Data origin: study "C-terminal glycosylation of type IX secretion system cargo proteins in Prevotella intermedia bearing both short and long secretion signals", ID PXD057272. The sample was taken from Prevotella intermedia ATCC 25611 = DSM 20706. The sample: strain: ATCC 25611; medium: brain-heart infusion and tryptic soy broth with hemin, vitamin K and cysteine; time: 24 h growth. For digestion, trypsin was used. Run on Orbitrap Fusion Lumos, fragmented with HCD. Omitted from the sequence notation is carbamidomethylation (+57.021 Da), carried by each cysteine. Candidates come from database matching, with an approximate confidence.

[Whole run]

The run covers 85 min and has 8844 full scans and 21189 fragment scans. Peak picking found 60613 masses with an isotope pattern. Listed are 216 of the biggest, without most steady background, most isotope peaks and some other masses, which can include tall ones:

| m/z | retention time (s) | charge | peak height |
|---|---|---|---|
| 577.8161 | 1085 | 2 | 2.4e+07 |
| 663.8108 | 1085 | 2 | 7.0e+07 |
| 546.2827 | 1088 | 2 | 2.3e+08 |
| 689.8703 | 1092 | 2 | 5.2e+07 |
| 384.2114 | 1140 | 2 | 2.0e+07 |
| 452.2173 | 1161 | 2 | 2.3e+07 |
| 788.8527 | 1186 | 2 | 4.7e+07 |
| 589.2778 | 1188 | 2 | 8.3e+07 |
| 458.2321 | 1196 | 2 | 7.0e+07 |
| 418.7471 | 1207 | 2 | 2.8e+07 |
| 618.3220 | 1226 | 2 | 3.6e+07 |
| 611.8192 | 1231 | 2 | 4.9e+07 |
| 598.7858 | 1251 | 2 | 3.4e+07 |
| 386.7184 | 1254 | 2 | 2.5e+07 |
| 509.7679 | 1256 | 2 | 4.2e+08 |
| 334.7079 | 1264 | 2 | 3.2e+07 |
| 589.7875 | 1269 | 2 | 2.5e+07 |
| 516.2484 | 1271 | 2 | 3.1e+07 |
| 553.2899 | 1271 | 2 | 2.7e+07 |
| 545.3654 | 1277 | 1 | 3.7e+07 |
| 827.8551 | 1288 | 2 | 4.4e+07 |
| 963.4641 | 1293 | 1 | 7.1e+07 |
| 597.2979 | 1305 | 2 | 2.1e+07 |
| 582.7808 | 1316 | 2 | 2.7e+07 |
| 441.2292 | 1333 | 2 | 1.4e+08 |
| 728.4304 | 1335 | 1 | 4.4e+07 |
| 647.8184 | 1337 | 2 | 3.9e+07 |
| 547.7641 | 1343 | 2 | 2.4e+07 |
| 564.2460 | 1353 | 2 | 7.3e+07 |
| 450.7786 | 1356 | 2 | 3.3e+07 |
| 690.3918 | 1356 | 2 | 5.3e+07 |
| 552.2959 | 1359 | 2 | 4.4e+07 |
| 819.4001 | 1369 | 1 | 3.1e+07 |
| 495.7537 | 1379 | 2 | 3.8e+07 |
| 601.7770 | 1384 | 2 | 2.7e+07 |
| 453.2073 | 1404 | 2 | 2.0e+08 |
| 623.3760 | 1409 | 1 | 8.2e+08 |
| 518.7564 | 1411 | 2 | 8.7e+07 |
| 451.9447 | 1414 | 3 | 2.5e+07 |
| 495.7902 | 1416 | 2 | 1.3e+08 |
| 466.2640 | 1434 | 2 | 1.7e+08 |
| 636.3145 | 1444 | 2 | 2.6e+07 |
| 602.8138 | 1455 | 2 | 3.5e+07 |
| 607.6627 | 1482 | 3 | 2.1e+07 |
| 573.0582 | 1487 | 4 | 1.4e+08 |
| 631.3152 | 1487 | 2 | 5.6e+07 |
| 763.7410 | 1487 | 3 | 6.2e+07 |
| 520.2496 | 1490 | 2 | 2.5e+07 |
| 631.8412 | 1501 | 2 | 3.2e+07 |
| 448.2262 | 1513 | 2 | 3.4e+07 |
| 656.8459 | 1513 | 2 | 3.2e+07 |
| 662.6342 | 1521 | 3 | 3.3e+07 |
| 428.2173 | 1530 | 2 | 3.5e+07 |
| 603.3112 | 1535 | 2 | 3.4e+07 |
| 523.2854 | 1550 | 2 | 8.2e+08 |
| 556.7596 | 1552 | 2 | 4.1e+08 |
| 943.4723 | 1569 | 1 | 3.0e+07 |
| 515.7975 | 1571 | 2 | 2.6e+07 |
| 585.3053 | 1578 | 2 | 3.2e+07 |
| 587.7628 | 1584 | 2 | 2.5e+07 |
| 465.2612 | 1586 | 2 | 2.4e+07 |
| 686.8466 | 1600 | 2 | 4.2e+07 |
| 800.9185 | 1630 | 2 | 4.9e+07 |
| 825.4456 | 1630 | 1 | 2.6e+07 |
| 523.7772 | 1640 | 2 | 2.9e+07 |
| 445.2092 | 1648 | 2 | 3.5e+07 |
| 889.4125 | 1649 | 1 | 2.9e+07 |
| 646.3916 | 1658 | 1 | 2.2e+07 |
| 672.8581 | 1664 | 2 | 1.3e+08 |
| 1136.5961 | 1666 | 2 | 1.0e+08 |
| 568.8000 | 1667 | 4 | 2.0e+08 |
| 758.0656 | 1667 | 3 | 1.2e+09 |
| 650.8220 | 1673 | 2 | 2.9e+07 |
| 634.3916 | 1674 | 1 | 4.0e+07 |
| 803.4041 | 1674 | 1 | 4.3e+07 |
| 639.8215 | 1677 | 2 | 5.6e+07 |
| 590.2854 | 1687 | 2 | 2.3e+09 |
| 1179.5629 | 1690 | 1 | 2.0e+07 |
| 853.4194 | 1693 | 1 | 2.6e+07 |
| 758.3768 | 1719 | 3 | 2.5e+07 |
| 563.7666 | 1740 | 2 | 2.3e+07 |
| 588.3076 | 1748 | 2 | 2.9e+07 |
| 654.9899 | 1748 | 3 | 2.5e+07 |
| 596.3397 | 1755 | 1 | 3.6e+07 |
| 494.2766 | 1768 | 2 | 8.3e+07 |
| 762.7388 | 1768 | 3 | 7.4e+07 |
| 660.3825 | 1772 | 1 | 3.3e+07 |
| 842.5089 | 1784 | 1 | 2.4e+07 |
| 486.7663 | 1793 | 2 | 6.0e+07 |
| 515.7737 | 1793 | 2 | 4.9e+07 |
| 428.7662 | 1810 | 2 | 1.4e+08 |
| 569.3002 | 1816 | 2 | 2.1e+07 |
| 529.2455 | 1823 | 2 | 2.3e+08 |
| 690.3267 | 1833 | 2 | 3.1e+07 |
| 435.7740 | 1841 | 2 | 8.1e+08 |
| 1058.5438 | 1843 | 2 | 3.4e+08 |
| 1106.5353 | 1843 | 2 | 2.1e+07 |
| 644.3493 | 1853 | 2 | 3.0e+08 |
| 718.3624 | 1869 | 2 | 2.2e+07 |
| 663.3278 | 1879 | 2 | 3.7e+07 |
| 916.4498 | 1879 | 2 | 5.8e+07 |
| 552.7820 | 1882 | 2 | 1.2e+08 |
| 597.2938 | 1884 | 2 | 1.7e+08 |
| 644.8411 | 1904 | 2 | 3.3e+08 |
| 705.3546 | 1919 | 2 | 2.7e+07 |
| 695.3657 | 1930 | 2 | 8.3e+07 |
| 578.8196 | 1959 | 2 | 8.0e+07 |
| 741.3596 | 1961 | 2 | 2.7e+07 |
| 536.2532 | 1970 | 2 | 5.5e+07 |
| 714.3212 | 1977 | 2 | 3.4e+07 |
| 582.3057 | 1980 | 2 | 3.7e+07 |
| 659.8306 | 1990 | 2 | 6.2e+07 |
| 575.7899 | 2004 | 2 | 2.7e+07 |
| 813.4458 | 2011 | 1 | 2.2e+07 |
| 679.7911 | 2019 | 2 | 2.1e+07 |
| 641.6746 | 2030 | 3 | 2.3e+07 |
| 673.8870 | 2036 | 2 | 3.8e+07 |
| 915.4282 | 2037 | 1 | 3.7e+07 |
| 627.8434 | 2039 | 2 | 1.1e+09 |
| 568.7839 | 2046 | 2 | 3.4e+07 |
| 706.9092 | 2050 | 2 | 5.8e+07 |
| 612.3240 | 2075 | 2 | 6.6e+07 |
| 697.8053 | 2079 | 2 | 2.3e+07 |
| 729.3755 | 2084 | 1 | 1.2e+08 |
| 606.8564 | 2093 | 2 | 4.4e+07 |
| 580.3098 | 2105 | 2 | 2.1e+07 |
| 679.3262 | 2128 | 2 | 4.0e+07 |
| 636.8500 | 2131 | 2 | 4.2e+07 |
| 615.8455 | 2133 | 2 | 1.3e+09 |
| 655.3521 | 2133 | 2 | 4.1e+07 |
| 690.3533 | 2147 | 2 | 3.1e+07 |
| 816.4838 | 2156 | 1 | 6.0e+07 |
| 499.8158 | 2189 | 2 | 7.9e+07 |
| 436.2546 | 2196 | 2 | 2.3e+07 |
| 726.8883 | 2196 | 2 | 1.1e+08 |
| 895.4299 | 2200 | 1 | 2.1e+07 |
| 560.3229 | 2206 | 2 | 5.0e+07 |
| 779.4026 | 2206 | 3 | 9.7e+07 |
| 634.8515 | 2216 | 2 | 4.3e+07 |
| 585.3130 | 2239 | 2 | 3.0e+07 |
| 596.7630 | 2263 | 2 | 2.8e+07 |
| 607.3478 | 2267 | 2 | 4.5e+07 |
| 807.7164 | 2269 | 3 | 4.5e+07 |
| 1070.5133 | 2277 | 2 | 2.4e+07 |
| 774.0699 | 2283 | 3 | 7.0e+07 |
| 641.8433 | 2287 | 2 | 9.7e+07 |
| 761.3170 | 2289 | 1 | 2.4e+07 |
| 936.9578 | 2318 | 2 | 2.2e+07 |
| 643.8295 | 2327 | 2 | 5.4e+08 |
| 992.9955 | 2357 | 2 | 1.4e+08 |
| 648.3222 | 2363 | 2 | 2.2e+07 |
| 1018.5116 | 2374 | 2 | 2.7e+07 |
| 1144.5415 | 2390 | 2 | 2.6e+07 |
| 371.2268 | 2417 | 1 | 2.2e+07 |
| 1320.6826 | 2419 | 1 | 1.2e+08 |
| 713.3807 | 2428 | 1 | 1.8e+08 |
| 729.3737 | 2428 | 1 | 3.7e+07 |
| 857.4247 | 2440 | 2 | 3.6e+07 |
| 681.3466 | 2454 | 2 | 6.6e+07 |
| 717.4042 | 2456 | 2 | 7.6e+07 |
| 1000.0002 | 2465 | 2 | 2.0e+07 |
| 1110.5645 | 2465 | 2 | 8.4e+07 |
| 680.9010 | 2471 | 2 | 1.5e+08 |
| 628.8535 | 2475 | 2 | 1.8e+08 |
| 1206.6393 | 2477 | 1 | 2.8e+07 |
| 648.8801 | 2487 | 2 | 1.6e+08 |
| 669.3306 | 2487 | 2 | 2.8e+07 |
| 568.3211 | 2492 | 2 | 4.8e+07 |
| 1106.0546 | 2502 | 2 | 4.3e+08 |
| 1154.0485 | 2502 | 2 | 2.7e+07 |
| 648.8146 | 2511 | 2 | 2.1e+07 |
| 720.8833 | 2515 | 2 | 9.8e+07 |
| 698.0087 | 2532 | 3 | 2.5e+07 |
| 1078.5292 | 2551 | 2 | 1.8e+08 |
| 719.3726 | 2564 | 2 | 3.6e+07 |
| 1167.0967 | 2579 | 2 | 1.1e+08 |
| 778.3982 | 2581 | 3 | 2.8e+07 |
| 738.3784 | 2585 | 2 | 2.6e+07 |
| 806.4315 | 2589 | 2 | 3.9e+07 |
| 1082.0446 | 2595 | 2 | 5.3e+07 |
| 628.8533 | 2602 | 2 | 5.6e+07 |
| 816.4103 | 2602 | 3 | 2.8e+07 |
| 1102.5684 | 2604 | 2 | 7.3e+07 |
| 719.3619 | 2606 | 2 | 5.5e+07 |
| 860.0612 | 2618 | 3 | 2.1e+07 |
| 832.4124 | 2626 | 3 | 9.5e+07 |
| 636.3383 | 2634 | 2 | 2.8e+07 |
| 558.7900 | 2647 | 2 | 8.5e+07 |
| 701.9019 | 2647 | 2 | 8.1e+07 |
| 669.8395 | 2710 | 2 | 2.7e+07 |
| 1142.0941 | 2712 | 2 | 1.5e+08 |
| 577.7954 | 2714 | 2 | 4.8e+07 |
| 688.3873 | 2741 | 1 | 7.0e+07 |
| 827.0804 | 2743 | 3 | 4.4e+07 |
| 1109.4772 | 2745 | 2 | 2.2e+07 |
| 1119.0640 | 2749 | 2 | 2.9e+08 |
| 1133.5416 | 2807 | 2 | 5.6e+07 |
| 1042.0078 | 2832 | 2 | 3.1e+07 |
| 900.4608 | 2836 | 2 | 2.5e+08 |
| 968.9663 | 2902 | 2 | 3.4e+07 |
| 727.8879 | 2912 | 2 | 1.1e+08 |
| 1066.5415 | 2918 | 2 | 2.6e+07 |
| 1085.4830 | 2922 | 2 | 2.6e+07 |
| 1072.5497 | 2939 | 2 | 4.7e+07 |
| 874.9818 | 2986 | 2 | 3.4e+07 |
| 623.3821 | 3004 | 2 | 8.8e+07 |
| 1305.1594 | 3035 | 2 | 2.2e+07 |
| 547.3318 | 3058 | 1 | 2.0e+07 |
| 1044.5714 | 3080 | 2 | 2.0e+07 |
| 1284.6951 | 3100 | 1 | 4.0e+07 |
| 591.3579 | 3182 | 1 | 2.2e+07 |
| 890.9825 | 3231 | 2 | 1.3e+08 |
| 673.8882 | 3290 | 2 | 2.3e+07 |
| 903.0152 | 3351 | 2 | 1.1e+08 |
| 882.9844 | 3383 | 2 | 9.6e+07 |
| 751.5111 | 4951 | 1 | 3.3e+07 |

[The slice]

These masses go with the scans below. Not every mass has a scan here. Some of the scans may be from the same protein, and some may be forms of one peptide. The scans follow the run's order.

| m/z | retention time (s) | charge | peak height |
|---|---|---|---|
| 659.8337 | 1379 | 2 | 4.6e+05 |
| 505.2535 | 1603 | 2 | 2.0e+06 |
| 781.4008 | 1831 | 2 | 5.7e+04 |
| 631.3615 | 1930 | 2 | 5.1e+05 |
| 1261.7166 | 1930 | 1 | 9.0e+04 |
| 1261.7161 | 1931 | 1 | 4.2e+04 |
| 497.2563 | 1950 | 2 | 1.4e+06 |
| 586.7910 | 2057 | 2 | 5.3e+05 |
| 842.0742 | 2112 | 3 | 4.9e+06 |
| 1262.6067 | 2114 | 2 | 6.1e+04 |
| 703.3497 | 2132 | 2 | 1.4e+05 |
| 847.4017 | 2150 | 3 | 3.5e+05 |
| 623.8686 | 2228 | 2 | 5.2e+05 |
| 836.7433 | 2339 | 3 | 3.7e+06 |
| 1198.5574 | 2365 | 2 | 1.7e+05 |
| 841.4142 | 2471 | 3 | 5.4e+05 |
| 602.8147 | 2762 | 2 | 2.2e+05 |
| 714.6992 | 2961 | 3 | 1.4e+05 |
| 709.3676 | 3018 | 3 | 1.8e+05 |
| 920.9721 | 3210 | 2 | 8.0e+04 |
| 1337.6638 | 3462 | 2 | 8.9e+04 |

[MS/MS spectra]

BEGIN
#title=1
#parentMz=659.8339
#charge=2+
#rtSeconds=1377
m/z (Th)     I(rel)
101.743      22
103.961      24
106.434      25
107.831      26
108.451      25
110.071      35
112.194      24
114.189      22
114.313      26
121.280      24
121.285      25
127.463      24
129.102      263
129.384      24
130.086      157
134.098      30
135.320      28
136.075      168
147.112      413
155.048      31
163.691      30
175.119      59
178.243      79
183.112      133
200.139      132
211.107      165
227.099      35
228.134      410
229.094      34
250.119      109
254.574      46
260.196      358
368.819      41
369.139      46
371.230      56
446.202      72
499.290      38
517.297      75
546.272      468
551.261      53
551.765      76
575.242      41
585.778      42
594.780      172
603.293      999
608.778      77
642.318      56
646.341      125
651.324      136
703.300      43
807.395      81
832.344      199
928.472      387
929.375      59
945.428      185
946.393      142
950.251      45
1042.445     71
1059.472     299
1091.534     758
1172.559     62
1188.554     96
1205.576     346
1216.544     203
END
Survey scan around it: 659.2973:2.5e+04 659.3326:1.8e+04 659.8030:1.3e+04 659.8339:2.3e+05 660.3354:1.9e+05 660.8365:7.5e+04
Fragment assignments: no ion series assigned
Suggested sequence: no peptide assigned

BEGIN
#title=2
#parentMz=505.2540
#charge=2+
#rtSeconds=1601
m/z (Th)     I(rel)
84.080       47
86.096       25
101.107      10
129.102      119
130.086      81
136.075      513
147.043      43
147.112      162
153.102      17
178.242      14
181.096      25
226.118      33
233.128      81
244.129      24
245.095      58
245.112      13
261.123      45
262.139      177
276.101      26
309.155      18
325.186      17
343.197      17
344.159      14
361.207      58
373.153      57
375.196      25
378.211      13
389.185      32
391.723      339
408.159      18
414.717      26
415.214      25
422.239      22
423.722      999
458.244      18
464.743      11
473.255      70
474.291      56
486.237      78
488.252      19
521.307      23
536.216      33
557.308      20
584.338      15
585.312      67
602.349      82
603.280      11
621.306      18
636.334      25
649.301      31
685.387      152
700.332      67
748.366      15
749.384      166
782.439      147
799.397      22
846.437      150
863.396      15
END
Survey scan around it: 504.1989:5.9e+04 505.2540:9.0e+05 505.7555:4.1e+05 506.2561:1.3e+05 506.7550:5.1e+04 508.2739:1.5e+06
Fragment assignments: y1 +K 147.112 | y2 +D 262.139 | y3 +V 361.207 | y4 +L 474.291 | y5 +Q 602.349 | y6 +M[+15.9949] 749.384 | y6^2+ 375.196 | y7 +P 846.437 | y7^2+ 423.722 | b2 +YP 261.123 | b3 +M[+15.9949] 408.159 | b4 +Q 536.216 | b5 +L 649.301 | b6 +V 748.366 | b7 +D 863.396 | y1-18 129.102 | y1-17 130.086 | y2-18 244.129 | y2-17 245.112 | y3-18 343.197 | y5-18 584.338 | y6-64 685.387 | y7-64 782.439 | y7-64^2+ 391.723 | y7-18^2+ 414.717 | y7-17^2+ 415.214 | b3-64 344.159 | b7-64 799.397 | a2 233.128 | a5 621.306 | precursor-64^2+ 473.255 | PM[+15.9949] internal 245.095 | M[+15.9949]Q internal 276.101 | PM[+15.9949]Q internal 373.153 | M[+15.9949]QL internal 389.185 | PM[+15.9949]QL internal 486.237 | M[+15.9949]QLV internal 488.252 | PM[+15.9949]QLVD internal 700.332 | imm(K-17) 84.080 | imm(L/I) 86.096 | imm(K) 101.107 | imm(Y) 136.075
Suggested sequence: YPM[+15.9949]QLVDK
Confidence in the match: almost certain
Alternatives: n/a
Protein: UDP-3-O-acyl-N-acetylglucosamine deacetylase (lpxC, A0A2A6EID3)

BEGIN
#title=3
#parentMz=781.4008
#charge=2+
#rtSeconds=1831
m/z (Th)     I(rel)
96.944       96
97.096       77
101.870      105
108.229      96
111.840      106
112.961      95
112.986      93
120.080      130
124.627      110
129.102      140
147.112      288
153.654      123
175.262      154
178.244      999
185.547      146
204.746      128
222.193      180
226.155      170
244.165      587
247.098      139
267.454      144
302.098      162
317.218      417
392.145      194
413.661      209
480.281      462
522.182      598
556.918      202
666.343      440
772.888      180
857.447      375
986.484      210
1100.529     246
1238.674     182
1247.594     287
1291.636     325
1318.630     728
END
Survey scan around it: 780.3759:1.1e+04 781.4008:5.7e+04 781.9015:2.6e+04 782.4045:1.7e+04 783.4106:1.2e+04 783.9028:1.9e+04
Fragment assignments: y1 +K 147.112 | y2 +P 244.165 | b9 857.447 | b10 +E 986.484 | b12 +GG 1100.529 | b13 +F 1247.594 | b14 +A 1318.630 | y1-18 129.102 | y2-18 226.155 | precursor-17^2+ 772.888 | GDE internal 302.098 | imm(F) 120.080
Suggested sequence: RGLSTAVGDEGGFAPK
Confidence in the match: highly likely
Alternatives: n/a
Protein: Enolase (eno, A0A2A6EF08)

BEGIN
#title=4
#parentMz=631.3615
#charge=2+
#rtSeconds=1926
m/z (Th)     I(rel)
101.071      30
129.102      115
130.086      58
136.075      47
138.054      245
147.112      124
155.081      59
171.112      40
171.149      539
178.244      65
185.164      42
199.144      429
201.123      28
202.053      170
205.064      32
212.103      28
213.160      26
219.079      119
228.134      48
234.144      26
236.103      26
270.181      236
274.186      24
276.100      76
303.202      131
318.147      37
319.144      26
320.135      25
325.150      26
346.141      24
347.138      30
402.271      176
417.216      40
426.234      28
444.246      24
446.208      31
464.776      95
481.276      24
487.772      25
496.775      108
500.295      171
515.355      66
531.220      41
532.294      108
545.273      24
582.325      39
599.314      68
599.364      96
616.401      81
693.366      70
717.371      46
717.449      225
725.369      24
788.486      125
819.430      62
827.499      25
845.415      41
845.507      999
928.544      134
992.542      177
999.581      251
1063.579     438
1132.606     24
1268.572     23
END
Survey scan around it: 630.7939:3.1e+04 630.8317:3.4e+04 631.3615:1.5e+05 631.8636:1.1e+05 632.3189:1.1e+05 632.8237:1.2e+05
Fragment assignments: y1 +K 147.112 | y3 +GV 303.202 | y4 +V 402.271 | y5 +I 515.355 | y6 +T 616.401 | y7 +T 717.449 | y8 +A 788.486 | y9 +G 845.507 | y10 +M[+15.9949] 992.542 | y10^2+ 496.775 | y11 +A 1063.579 | y11^2+ 532.294 | b2 +VV 199.144 | b3 +A 270.181 | b4 +M[+15.9949] 417.216 | b6 +GA 545.273 | y1-18 129.102 | y1-17 130.086 | y9-18 827.499 | y10-64 928.544 | y10-64^2+ 464.776 | y10-18^2+ 487.772 | y11-64 999.581 | y11-64^2+ 500.295 | b6-64 481.276 | b7-64 582.325 | a2 171.149 | precursor-64^2+ 599.364 | VA internal 171.112 | IV-28 internal 185.164 | M[+15.9949]G internal 205.064 | IV internal 213.160 | AM[+15.9949] internal 219.079 | AM[+15.9949]G internal 276.100 | VAM[+15.9949] internal 318.147 | AM[+15.9949]GA internal 347.138
Suggested sequence: VVAM[+15.9949]GATTIVGVK
Confidence in the match: almost certain
Alternatives: n/a
Protein: UDP-3-O-acyl-N-acetylglucosamine deacetylase (lpxC, A0A2A6EID3)

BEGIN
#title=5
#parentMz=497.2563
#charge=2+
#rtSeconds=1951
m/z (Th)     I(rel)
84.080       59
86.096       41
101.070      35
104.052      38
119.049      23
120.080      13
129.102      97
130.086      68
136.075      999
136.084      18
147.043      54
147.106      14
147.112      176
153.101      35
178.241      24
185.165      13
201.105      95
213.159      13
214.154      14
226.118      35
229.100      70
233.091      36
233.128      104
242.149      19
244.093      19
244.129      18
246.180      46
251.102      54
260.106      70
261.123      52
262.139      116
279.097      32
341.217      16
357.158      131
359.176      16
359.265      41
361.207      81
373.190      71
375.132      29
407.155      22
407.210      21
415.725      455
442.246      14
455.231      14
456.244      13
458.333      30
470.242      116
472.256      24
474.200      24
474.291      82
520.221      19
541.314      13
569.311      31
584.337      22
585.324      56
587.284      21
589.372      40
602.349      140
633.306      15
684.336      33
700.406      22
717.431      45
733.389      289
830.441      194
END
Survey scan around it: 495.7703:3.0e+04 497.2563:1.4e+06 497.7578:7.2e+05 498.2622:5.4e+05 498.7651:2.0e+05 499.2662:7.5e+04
Against scan 2, the neutral mass is about 16.00 Da lighter. Recurring here: that scan's b2, y1, y2, y3, y4 and y5. Moved by the same mass, divided by the ion's charge: that scan's b4 to 520.221, b5 to 633.306, y6 to 733.389, y7 to 830.441, y7^2+ to 415.725.
Fragment assignments: y1 +K 147.112 | y2 +D 262.139 | y3 +V 361.207 | y4 +L 474.291 | y5 +Q 602.349 | y6 +M 733.389 | y7 +P 830.441 | y7^2+ 415.725 | b2 +YP 261.123 | b4 +MQ 520.221 | b5 +L 633.306 | y1-18 129.102 | y1-17 130.086 | y2-18 244.129 | y5-18 584.337 | y5-17 585.324 | y7-17^2+ 407.210 | a2 233.128 | LV-28 internal 185.165 | PM-28 internal 201.105 | LV internal 213.159 | QL-28 internal 214.154 | PM internal 229.100 | QL internal 242.149 | MQ internal 260.106 | QLV internal 341.217 | PMQ internal 357.158 | MQL internal 373.190 | QLVD internal 456.244 | PMQL internal 470.242 | MQLV internal 472.256 | PMQLV internal 569.311 | PMQLVD internal 684.336 | imm(K-17) 84.080 | imm(L/I) 86.096 | imm(Q) 101.070 | imm(M) 104.052 | imm(Y) 136.075
Suggested sequence: YPMQLVDK
Confidence in the match: almost certain
Alternatives: n/a
Protein: UDP-3-O-acyl-N-acetylglucosamine deacetylase (lpxC, A0A2A6EID3)

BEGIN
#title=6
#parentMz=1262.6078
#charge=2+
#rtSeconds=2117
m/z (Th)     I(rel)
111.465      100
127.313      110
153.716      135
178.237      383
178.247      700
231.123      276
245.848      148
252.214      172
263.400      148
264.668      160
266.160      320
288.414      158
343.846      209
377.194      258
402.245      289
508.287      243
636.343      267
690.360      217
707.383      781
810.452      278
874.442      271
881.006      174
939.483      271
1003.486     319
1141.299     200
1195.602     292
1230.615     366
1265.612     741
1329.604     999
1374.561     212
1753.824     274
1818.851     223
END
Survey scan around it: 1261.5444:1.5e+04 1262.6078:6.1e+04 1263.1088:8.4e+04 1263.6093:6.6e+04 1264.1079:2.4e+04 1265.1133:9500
Fragment assignments: y3 +NIR 402.245 | y7 874.442 | y8 +E 1003.486 | y11 +PND 1329.604 | b2 +KH 266.160 | b4 +EI 508.287 | b5 +Q 636.343 | b6 +A 707.383 | b10 1195.602 | y8-64 939.483 | y11-64 1265.612 | y15-64 1753.824 | b3-18 377.194 | b6-17 690.360 | precursor-64^2+ 1230.615
Suggested sequence: KHEIQAPIYDPNDEPLM[+15.9949]DNIR
Confidence in the match: highly likely
Alternatives: n/a
Protein: UDP-3-O-acyl-N-acetylglucosamine deacetylase (lpxC, A0A2A6EID3)

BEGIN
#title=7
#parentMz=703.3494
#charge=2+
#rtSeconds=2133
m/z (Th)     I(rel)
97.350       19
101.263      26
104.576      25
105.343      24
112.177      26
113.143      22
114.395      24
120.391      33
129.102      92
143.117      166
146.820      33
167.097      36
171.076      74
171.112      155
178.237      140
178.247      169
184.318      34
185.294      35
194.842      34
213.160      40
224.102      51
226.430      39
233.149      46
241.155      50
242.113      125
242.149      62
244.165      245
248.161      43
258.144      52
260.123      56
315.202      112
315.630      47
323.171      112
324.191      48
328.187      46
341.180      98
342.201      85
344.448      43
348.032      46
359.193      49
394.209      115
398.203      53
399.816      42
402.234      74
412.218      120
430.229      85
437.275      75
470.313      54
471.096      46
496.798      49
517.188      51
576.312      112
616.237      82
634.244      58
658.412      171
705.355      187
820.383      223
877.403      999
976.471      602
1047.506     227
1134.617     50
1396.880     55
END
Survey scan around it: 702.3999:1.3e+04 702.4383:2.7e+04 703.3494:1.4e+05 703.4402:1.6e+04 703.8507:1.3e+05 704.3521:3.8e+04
Fragment assignments: y2 +PK 244.165 | y3 +A 315.202 | y6 +GGF 576.312 | y7 +E 705.355 | y8 +D 820.383 | y9 +G 877.403 | y10 +V 976.471 | y11 +A 1047.506 | b2 +GL 171.112 | b3 +S 258.144 | b4 +T 359.193 | b5 +A 430.229 | y1-18 129.102 | b4-18 341.180 | b5-18 412.218 | a2 143.117 | a5 402.234 | STA-18 internal 242.113 | STA internal 260.123
Suggested sequence: GLSTAVGDEGGFAPK
Confidence in the match: almost certain
Alternatives: n/a
Protein: Enolase (eno, A0A2A6EF08)

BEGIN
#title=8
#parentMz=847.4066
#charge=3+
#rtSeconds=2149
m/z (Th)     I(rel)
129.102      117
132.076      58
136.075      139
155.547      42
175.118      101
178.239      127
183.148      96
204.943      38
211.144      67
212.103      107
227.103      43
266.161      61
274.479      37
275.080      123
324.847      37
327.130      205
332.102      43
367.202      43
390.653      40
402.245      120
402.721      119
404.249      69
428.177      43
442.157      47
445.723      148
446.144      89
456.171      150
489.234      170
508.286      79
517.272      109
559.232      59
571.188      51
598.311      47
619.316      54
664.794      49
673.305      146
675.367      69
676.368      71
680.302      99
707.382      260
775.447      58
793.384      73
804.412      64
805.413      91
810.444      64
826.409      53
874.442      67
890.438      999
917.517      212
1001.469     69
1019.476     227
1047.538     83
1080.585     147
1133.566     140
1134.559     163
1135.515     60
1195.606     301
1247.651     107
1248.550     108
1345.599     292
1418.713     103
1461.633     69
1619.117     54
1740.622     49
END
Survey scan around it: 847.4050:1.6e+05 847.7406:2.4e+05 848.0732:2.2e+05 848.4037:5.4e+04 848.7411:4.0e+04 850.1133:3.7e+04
Relative to scan 6, the neutral mass is about 16.00 Da heavier. The peaks in common include that scan's b2, b4, b6, b10 and y3. Moved by the same mass: scan 6's y7 to 890.438, y8 to 1019.476, y11 to 1345.599.
Fragment assignments: y1 +R 175.118 | y3 +NI 402.245 | y4 +D 517.272 | y5 +M[+31.9898] 680.302 | y6 +L 793.384 | y7 +P 890.438 | y7^2+ 445.723 | y8 +E 1019.476 | y10 +ND 1248.550 | y11 +P 1345.599 | y11^2+ 673.305 | b2 +KH 266.161 | b4 +EI 508.286 | b6 +QA 707.382 | b7^2+ +P 402.721 | b8 +I 917.517 | b9 +Y 1080.585 | b10 +D 1195.606 | b10^2+ 598.311 | y8-18 1001.469 | y11-17^2+ 664.794 | b5-17 619.316 | PI-28 internal 183.148 | PI internal 211.144 | PN internal 212.103 | EP internal 227.103 | DPN internal 327.130 | DPND internal 442.157 | PNDE internal 456.171 | PIYD internal 489.234 | imm(Y) 136.075
Suggested sequence: KHEIQAPIYDPNDEPLM[+31.9898]DNIR
Confidence in the match: highly likely
Alternatives: n/a
Protein: UDP-3-O-acyl-N-acetylglucosamine deacetylase (lpxC, A0A2A6EID3)

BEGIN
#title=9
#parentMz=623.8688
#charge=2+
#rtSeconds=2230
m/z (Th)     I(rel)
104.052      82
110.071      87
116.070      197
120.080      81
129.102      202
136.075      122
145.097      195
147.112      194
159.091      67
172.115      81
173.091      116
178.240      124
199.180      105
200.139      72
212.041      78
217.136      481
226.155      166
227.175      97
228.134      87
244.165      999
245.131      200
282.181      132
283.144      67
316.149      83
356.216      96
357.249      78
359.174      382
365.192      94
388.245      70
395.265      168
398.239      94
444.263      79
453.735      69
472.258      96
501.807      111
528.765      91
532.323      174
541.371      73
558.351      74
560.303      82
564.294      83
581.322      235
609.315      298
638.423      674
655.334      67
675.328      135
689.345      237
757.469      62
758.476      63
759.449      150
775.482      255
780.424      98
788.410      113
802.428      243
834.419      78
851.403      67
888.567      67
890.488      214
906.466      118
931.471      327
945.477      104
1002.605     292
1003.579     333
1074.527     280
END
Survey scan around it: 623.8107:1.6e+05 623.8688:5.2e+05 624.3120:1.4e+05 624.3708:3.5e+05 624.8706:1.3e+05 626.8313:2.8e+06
Fragment assignments: y1 +K 147.112 | y2 +P 244.165 | y3 +L 357.249 | y5 +AL 541.371 | y6 +P 638.423 | y7 +H 775.482 | y7^2+ 388.245 | y8 +L 888.567 | y9 +N 1002.605 | y9^2+ 501.807 | y10^2+ +I 558.351 | b2 +MI 245.131 | b3 +N 359.174 | b4 +L 472.258 | b5 +H 609.315 | b8 +PAL 890.488 | b9 +L 1003.579 | y1-18 129.102 | y2-18 226.155 | b6-17 689.345 | a2 217.136 | a4 444.263 | a5 581.322 | LL-28 internal 199.180 | IN-28 internal 200.139 | LL internal 227.175 | IN internal 228.134 | PAL internal 282.181 | NLH internal 365.192 | PALL internal 395.265 | imm(M) 104.052 | imm(H) 110.071
Suggested sequence: MINLHPALLPK
Confidence in the match: almost certain
Alternatives: n/a
Protein: Phosphoribosylglycinamide formyltransferase (purN, A0A246EX91)

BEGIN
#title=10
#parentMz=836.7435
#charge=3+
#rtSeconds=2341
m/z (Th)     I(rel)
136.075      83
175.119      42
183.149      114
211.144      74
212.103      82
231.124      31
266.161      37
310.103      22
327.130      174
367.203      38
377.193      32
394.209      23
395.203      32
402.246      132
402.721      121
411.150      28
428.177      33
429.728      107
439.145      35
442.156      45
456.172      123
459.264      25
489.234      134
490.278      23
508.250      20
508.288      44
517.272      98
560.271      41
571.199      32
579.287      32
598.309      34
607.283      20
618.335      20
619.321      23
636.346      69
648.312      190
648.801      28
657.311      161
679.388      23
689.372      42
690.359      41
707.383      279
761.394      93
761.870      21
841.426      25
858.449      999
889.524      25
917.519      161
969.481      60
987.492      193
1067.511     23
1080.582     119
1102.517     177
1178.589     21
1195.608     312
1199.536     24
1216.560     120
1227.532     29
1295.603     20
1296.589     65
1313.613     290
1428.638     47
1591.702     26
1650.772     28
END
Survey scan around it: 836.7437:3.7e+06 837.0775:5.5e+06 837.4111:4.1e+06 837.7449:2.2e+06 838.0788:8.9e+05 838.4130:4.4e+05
Compared with scan 6, this peptide measures about 15.99 Da lighter. Recurring here: that scan's b2, b4, b5, b6, b10 and y3. Moved by the same mass: that scan's y7 to 858.449, y8 to 987.492, y11 to 1313.613.
Fragment assignments: y1 +R 175.119 | y3 +NI 402.246 | y4 +D 517.272 | y5 +M 648.312 | y6 +L 761.394 | y7 +P 858.449 | y7^2+ 429.728 | y8 +E 987.492 | y9 +D 1102.517 | y10 +N 1216.560 | y11 +P 1313.613 | y11^2+ 657.311 | y12 +D 1428.638 | y13 +Y 1591.702 | b2 +KH 266.161 | b3 +E 395.203 | b4 +I 508.288 | b5 +Q 636.346 | b6 +A 707.383 | b7^2+ +P 402.721 | b8 +I 917.519 | b8^2+ 459.264 | b9 +Y 1080.582 | b10 +D 1195.608 | b10^2+ 598.309 | b14 1650.772 | y7-17 841.426 | y8-18 969.481 | y10-17 1199.536 | y11-18 1295.603 | y11-17 1296.589 | y11-17^2+ 648.801 | b3-18 377.193 | b4-18 490.278 | b5-18 618.335 | b5-17 619.321 | b6-18 689.372 | b6-17 690.359 | b7-17^2+ 394.209 | b10-17 1178.589 | a6 679.388 | a8 889.524 | PI-28 internal 183.149 | PI internal 211.144 | PN internal 212.103 | DPN internal 327.130 | DPND internal 442.156 | PNDE internal 456.172 | PIYD internal 489.234 | HEIQ internal 508.250 | imm(Y) 136.075
Suggested sequence: KHEIQAPIYDPNDEPLMDNIR
Confidence in the match: almost certain
Alternatives: n/a
Protein: UDP-3-O-acyl-N-acetylglucosamine deacetylase (lpxC, A0A2A6EID3)

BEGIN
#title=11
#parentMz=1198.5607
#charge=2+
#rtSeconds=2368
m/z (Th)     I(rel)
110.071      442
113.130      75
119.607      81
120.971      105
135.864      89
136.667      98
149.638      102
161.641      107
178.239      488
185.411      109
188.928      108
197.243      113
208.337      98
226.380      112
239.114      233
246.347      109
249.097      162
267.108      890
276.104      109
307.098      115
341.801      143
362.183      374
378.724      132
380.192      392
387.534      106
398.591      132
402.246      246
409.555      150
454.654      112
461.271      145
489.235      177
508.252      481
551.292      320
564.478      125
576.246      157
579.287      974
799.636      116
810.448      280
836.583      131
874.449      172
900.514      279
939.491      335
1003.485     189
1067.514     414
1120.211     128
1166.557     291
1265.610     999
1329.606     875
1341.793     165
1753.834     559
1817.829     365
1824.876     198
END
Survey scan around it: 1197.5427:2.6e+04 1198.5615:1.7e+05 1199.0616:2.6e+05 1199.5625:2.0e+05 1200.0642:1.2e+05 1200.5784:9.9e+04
Relative to scan 6, the neutral mass is about 128.09 Da lighter. The peaks in common include that scan's y3, y7, y8 and y11. Moved by the same mass: that scan's b4 to 380.192 (b3 here), b5 to 508.252 (b4 here), b6 to 579.287 (b5 here), b10 to 1067.514 (b9 here).
Fragment assignments: y3 +NIR 402.246 | y7 874.449 | y8 +E 1003.485 | y11 +PND 1329.606 | y15 1817.829 | b2 +HE 267.108 | b3 +I 380.192 | b4 +Q 508.252 | b5 +A 579.287 | b9 1067.514 | y7-64 810.448 | y8-64 939.491 | y11-64 1265.610 | y15-64 1753.834 | y16-64 1824.876 | b2-18 249.097 | b3-18 362.183 | a2 239.114 | a5 551.292 | precursor-64^2+ 1166.557 | PIYD internal 489.235 | imm(H) 110.071
Suggested sequence: HEIQAPIYDPNDEPLM[+15.9949]DNIR
Confidence in the match: highly likely
Alternatives: n/a
Protein: UDP-3-O-acyl-N-acetylglucosamine deacetylase (lpxC, A0A2A6EID3)

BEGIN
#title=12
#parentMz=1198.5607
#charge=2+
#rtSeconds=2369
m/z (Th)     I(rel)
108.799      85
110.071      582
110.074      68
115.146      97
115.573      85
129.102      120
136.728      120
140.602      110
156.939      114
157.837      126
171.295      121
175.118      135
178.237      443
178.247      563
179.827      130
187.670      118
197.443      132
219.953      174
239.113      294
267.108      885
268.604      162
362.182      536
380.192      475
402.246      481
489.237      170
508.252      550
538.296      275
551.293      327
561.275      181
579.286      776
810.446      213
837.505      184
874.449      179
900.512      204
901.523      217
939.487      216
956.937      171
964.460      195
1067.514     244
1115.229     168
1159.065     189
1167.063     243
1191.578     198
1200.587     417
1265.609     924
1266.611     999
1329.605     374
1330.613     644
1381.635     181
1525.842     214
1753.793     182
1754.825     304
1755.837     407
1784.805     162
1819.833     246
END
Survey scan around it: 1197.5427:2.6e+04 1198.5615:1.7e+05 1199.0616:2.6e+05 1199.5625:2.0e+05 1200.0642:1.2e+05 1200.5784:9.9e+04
Same precursor as scan 11 and at about the same time. The peaks in common include scan 11's b2, b3, b4, b5, b9, y3, y7 and y11.
Fragment assignments: y1 +R 175.118 | y3 +NI 402.246 | y7 874.449 | y11 1329.605 | b2 +HE 267.108 | b3 +I 380.192 | b4 +Q 508.252 | b5 +A 579.286 | b9 1067.514 | y7-64 810.446 | y8-64 939.487 | y11-64 1265.609 | b3-18 362.182 | b5-18 561.275 | a2 239.113 | a5 551.293 | PIYD internal 489.237 | imm(H) 110.071 | y11-64 isotope 1266.611
Suggested sequence: HEIQAPIYDPNDEPLM[+15.9949]DNIR
Confidence in the match: highly likely
Alternatives: n/a
Protein: UDP-3-O-acyl-N-acetylglucosamine deacetylase (lpxC, A0A2A6EID3)

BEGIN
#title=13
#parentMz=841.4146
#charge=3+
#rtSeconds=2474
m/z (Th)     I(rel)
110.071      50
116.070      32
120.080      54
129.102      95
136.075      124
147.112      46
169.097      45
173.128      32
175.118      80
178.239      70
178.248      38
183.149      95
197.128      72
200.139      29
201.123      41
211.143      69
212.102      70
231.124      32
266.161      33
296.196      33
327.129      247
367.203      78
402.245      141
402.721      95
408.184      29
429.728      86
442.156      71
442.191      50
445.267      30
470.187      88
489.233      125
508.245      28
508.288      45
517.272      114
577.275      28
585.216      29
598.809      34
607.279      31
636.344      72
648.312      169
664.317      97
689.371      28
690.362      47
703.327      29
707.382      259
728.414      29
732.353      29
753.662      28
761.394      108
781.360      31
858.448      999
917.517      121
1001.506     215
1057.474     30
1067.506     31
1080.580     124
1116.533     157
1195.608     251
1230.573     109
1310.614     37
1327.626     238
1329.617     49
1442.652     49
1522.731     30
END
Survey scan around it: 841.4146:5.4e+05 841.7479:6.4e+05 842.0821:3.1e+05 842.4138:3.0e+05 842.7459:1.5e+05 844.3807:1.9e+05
Compared with scan 10, the neutral mass is about 14.01 Da heavier. Recurring here: scan 10's b10, y1, y3, y4, y5, y6, y7 and y7^2+. Moved by the same mass, divided by the ion's charge: that scan's y8 to 1001.506, y9 to 1116.533, y10 to 1230.573, y11 to 1327.626, y11^2+ to 664.317.
Fragment assignments: y1 +R 175.118 | y3 +NI 402.245 | y4 +D 517.272 | y5 +M 648.312 | y6 +L 761.394 | y7 +P 858.448 | y7^2+ 429.728 | y8 +E[+14.0157] 1001.506 | y9 +D 1116.533 | y10 +N 1230.573 | y11 +P 1327.626 | y11^2+ 664.317 | y12 +D 1442.652 | b2 +KH 266.161 | b4 +EI 508.288 | b5 +Q 636.344 | b6 +A 707.382 | b7^2+ +P 402.721 | b8 +I 917.517 | b9 +Y 1080.580 | b10 +D 1195.608 | y10-17^2+ 607.279 | b6-18 689.371 | AP internal 169.097 | PI-28 internal 183.149 | PI internal 211.143 | PN internal 212.102 | DPN internal 327.129 | DPND internal 442.156 | PNDE[+14.0157] internal 470.187 | PIYD internal 489.233 | imm(H) 110.071 | imm(Y) 136.075
Suggested sequence: KHEIQAPIYDPNDE[+14.0157]PLMDNIR
Confidence in the match: highly likely
Alternatives: n/a
Protein: UDP-3-O-acyl-N-acetylglucosamine deacetylase (lpxC, A0A2A6EID3)

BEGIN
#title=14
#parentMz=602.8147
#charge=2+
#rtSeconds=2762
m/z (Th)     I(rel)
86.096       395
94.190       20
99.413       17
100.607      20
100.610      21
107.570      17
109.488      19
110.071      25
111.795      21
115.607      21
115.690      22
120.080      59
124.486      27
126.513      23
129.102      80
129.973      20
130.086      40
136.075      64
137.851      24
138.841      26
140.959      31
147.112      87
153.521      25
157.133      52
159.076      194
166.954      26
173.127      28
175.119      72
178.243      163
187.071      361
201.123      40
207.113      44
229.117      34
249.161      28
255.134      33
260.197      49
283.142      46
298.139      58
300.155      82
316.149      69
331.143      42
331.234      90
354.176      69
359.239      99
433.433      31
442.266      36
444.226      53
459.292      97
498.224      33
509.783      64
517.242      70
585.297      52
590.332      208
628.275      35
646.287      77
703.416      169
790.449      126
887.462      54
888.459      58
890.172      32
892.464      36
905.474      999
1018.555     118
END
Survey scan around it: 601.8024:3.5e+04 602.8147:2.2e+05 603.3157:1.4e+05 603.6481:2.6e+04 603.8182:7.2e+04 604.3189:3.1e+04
Fragment assignments: y1 +K 147.112 | y2 +I 260.197 | y3 +A 331.234 | y4 +Q 459.292 | y5 +M 590.332 | y6 +I 703.416 | y7 +S 790.449 | y8 +D 905.474 | y9 +L 1018.555 | y9^2+ 509.783 | b2 +DA 187.071 | b3 +L 300.155 | y1-18 129.102 | y1-17 130.086 | y4-17 442.266 | y8-18 887.462 | a2 159.076 | SI-28 internal 173.127 | SI internal 201.123 | LD internal 229.117 | LDS-18 internal 298.139 | LDS internal 316.149 | MQA internal 331.143 | IMQA internal 444.226 | imm(L/I) 86.096 | y8-18 isotope 888.459
Suggested sequence: DALDSIMQAIK
Confidence in the match: almost certain
Alternatives: n/a
Protein: Enolase (eno, A0A2A6EF08)

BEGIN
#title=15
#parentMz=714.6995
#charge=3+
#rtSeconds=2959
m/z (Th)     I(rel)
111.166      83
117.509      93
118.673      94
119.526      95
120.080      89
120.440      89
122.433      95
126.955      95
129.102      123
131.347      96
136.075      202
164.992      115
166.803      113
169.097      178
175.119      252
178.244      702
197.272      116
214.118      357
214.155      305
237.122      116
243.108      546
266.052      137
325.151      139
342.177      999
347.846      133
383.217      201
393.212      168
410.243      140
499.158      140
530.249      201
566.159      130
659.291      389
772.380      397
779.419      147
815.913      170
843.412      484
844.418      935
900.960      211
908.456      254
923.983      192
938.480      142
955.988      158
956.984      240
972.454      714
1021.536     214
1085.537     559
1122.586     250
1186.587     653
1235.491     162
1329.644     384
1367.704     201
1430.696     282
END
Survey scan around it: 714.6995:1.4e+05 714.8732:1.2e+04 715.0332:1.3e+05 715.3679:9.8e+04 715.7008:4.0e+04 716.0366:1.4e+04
Fragment assignments: no ion series assigned
Suggested sequence: not identified

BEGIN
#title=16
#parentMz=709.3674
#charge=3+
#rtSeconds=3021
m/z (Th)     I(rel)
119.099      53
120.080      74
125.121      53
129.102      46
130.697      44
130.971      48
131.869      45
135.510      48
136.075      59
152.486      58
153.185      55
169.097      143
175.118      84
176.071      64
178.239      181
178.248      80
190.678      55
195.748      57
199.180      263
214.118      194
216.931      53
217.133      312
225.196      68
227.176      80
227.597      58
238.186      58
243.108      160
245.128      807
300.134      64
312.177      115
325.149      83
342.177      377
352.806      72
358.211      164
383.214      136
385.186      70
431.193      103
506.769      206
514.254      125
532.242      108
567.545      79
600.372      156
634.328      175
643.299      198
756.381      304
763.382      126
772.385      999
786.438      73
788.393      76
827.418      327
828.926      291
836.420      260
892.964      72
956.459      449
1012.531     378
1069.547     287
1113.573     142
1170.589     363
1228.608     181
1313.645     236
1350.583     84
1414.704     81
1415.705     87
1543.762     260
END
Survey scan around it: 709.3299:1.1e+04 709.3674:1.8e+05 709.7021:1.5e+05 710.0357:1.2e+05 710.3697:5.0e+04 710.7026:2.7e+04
Fragment assignments: no ion series assigned
Suggested sequence: no peptide assigned

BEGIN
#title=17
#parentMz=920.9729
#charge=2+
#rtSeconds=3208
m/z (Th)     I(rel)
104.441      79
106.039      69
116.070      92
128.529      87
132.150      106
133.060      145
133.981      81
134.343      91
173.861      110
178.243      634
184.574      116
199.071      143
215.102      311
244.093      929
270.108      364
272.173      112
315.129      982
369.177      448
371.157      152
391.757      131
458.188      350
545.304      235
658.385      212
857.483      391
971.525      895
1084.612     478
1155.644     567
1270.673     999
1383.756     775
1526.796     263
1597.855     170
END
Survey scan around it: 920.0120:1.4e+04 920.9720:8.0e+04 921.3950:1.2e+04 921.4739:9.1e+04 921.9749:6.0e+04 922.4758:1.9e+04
Fragment assignments: y4 545.304 | y5 +I 658.385 | y7 +AQ 857.483 | y8 +N 971.525 | y9 +L 1084.612 | y10 +A 1155.644 | y11 +D 1270.673 | y12 +I 1383.756 | y14 +AE[+14.0157] 1597.855 | b2 +DQ 244.093 | b3 +A 315.129 | b4 +E[+14.0157] 458.188 | AE[+14.0157] internal 215.102
Suggested sequence: DQAE[+14.0157]IDALNAQINE[+14.0157]LR
Confidence in the match: highly likely
Alternatives: n/a
Protein: OmpA family protein (CLI71_07810, A0A2A6EE60)

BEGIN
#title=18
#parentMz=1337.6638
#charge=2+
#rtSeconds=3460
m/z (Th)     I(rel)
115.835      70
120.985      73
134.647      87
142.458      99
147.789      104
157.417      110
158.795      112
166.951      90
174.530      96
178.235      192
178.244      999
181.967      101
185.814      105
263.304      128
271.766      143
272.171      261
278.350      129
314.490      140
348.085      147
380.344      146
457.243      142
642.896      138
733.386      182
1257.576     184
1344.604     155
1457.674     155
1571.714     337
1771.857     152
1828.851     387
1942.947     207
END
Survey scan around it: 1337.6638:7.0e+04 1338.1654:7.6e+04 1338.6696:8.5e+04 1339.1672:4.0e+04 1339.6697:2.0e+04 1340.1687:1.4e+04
Fragment assignments: y2 +PR 272.171 | y11 1257.576 | y12 +S 1344.604 | y13 +L 1457.674 | y14 +N 1571.714 | y16 +TV 1771.857 | y17 +G 1828.851 | b6 733.386 | INTQ internal 457.243
Suggested sequence: YINTQLLGTVNLSNW[+3.9949]FGGYAGEPR
Confidence in the match: less likely
Alternatives: n/a
Protein: OmpA family protein (CLI71_07810, A0A2A6EE60), if the peptide is right

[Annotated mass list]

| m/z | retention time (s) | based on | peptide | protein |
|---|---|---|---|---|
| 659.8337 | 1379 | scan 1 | no label | - |
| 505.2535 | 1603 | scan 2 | YPM[+15.9949]QLVDK | lpxC |
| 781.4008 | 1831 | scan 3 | RGLSTAVGDEGGFAPK | eno |
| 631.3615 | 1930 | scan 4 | VVAM[+15.9949]GATTIVGVK | lpxC |
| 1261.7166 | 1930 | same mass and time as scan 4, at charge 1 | VVAM[+15.9949]GATTIVGVK | lpxC |
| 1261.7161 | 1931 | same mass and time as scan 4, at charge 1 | VVAM[+15.9949]GATTIVGVK | lpxC |
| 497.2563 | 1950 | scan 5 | YPMQLVDK | lpxC |
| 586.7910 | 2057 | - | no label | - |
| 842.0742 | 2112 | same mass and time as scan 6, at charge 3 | KHEIQAPIYDPNDEPLM[+15.9949]DNIR | lpxC |
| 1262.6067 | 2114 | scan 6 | KHEIQAPIYDPNDEPLM[+15.9949]DNIR | lpxC |
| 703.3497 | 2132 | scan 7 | GLSTAVGDEGGFAPK | eno |
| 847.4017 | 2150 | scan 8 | KHEIQAPIYDPNDEPLM[+31.9898]DNIR | lpxC |
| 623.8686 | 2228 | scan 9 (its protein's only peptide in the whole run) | MINLHPALLPK | purN (rests on one peptide) |
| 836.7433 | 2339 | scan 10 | KHEIQAPIYDPNDEPLMDNIR | lpxC |
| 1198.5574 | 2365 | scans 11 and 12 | HEIQAPIYDPNDEPLM[+15.9949]DNIR | lpxC |
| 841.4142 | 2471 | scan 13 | KHEIQAPIYDPNDE[+14.0157]PLMDNIR | lpxC |
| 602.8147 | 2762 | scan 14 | DALDSIMQAIK | eno |
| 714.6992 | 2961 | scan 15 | no label | - |
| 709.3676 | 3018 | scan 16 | no label | - |
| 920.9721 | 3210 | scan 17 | DQAE[+14.0157]IDALNAQINE[+14.0157]LR | OmpA family protein (A0A2A6EE60) |
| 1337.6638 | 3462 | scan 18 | YINTQLLGTVNLSNW[+3.9949]FGGYAGEPR (only a guess) | OmpA family protein (A0A2A6EE60), if the peptide is right |

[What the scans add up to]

- Scans 2, 4, 5, 6, 8, 10, 11, 12 and 13: 4 peptides of UDP-3-O-acyl-N-acetylglucosamine deacetylase (lpxC, A0A2A6EID3). These scans cover residues 304-324 and 333-353 of its 462 residues.
- Scans 3, 7 and 14: 3 peptides of Enolase (eno, A0A2A6EF08). These scans cover residues 195-210 and 216-226 of its 435 residues.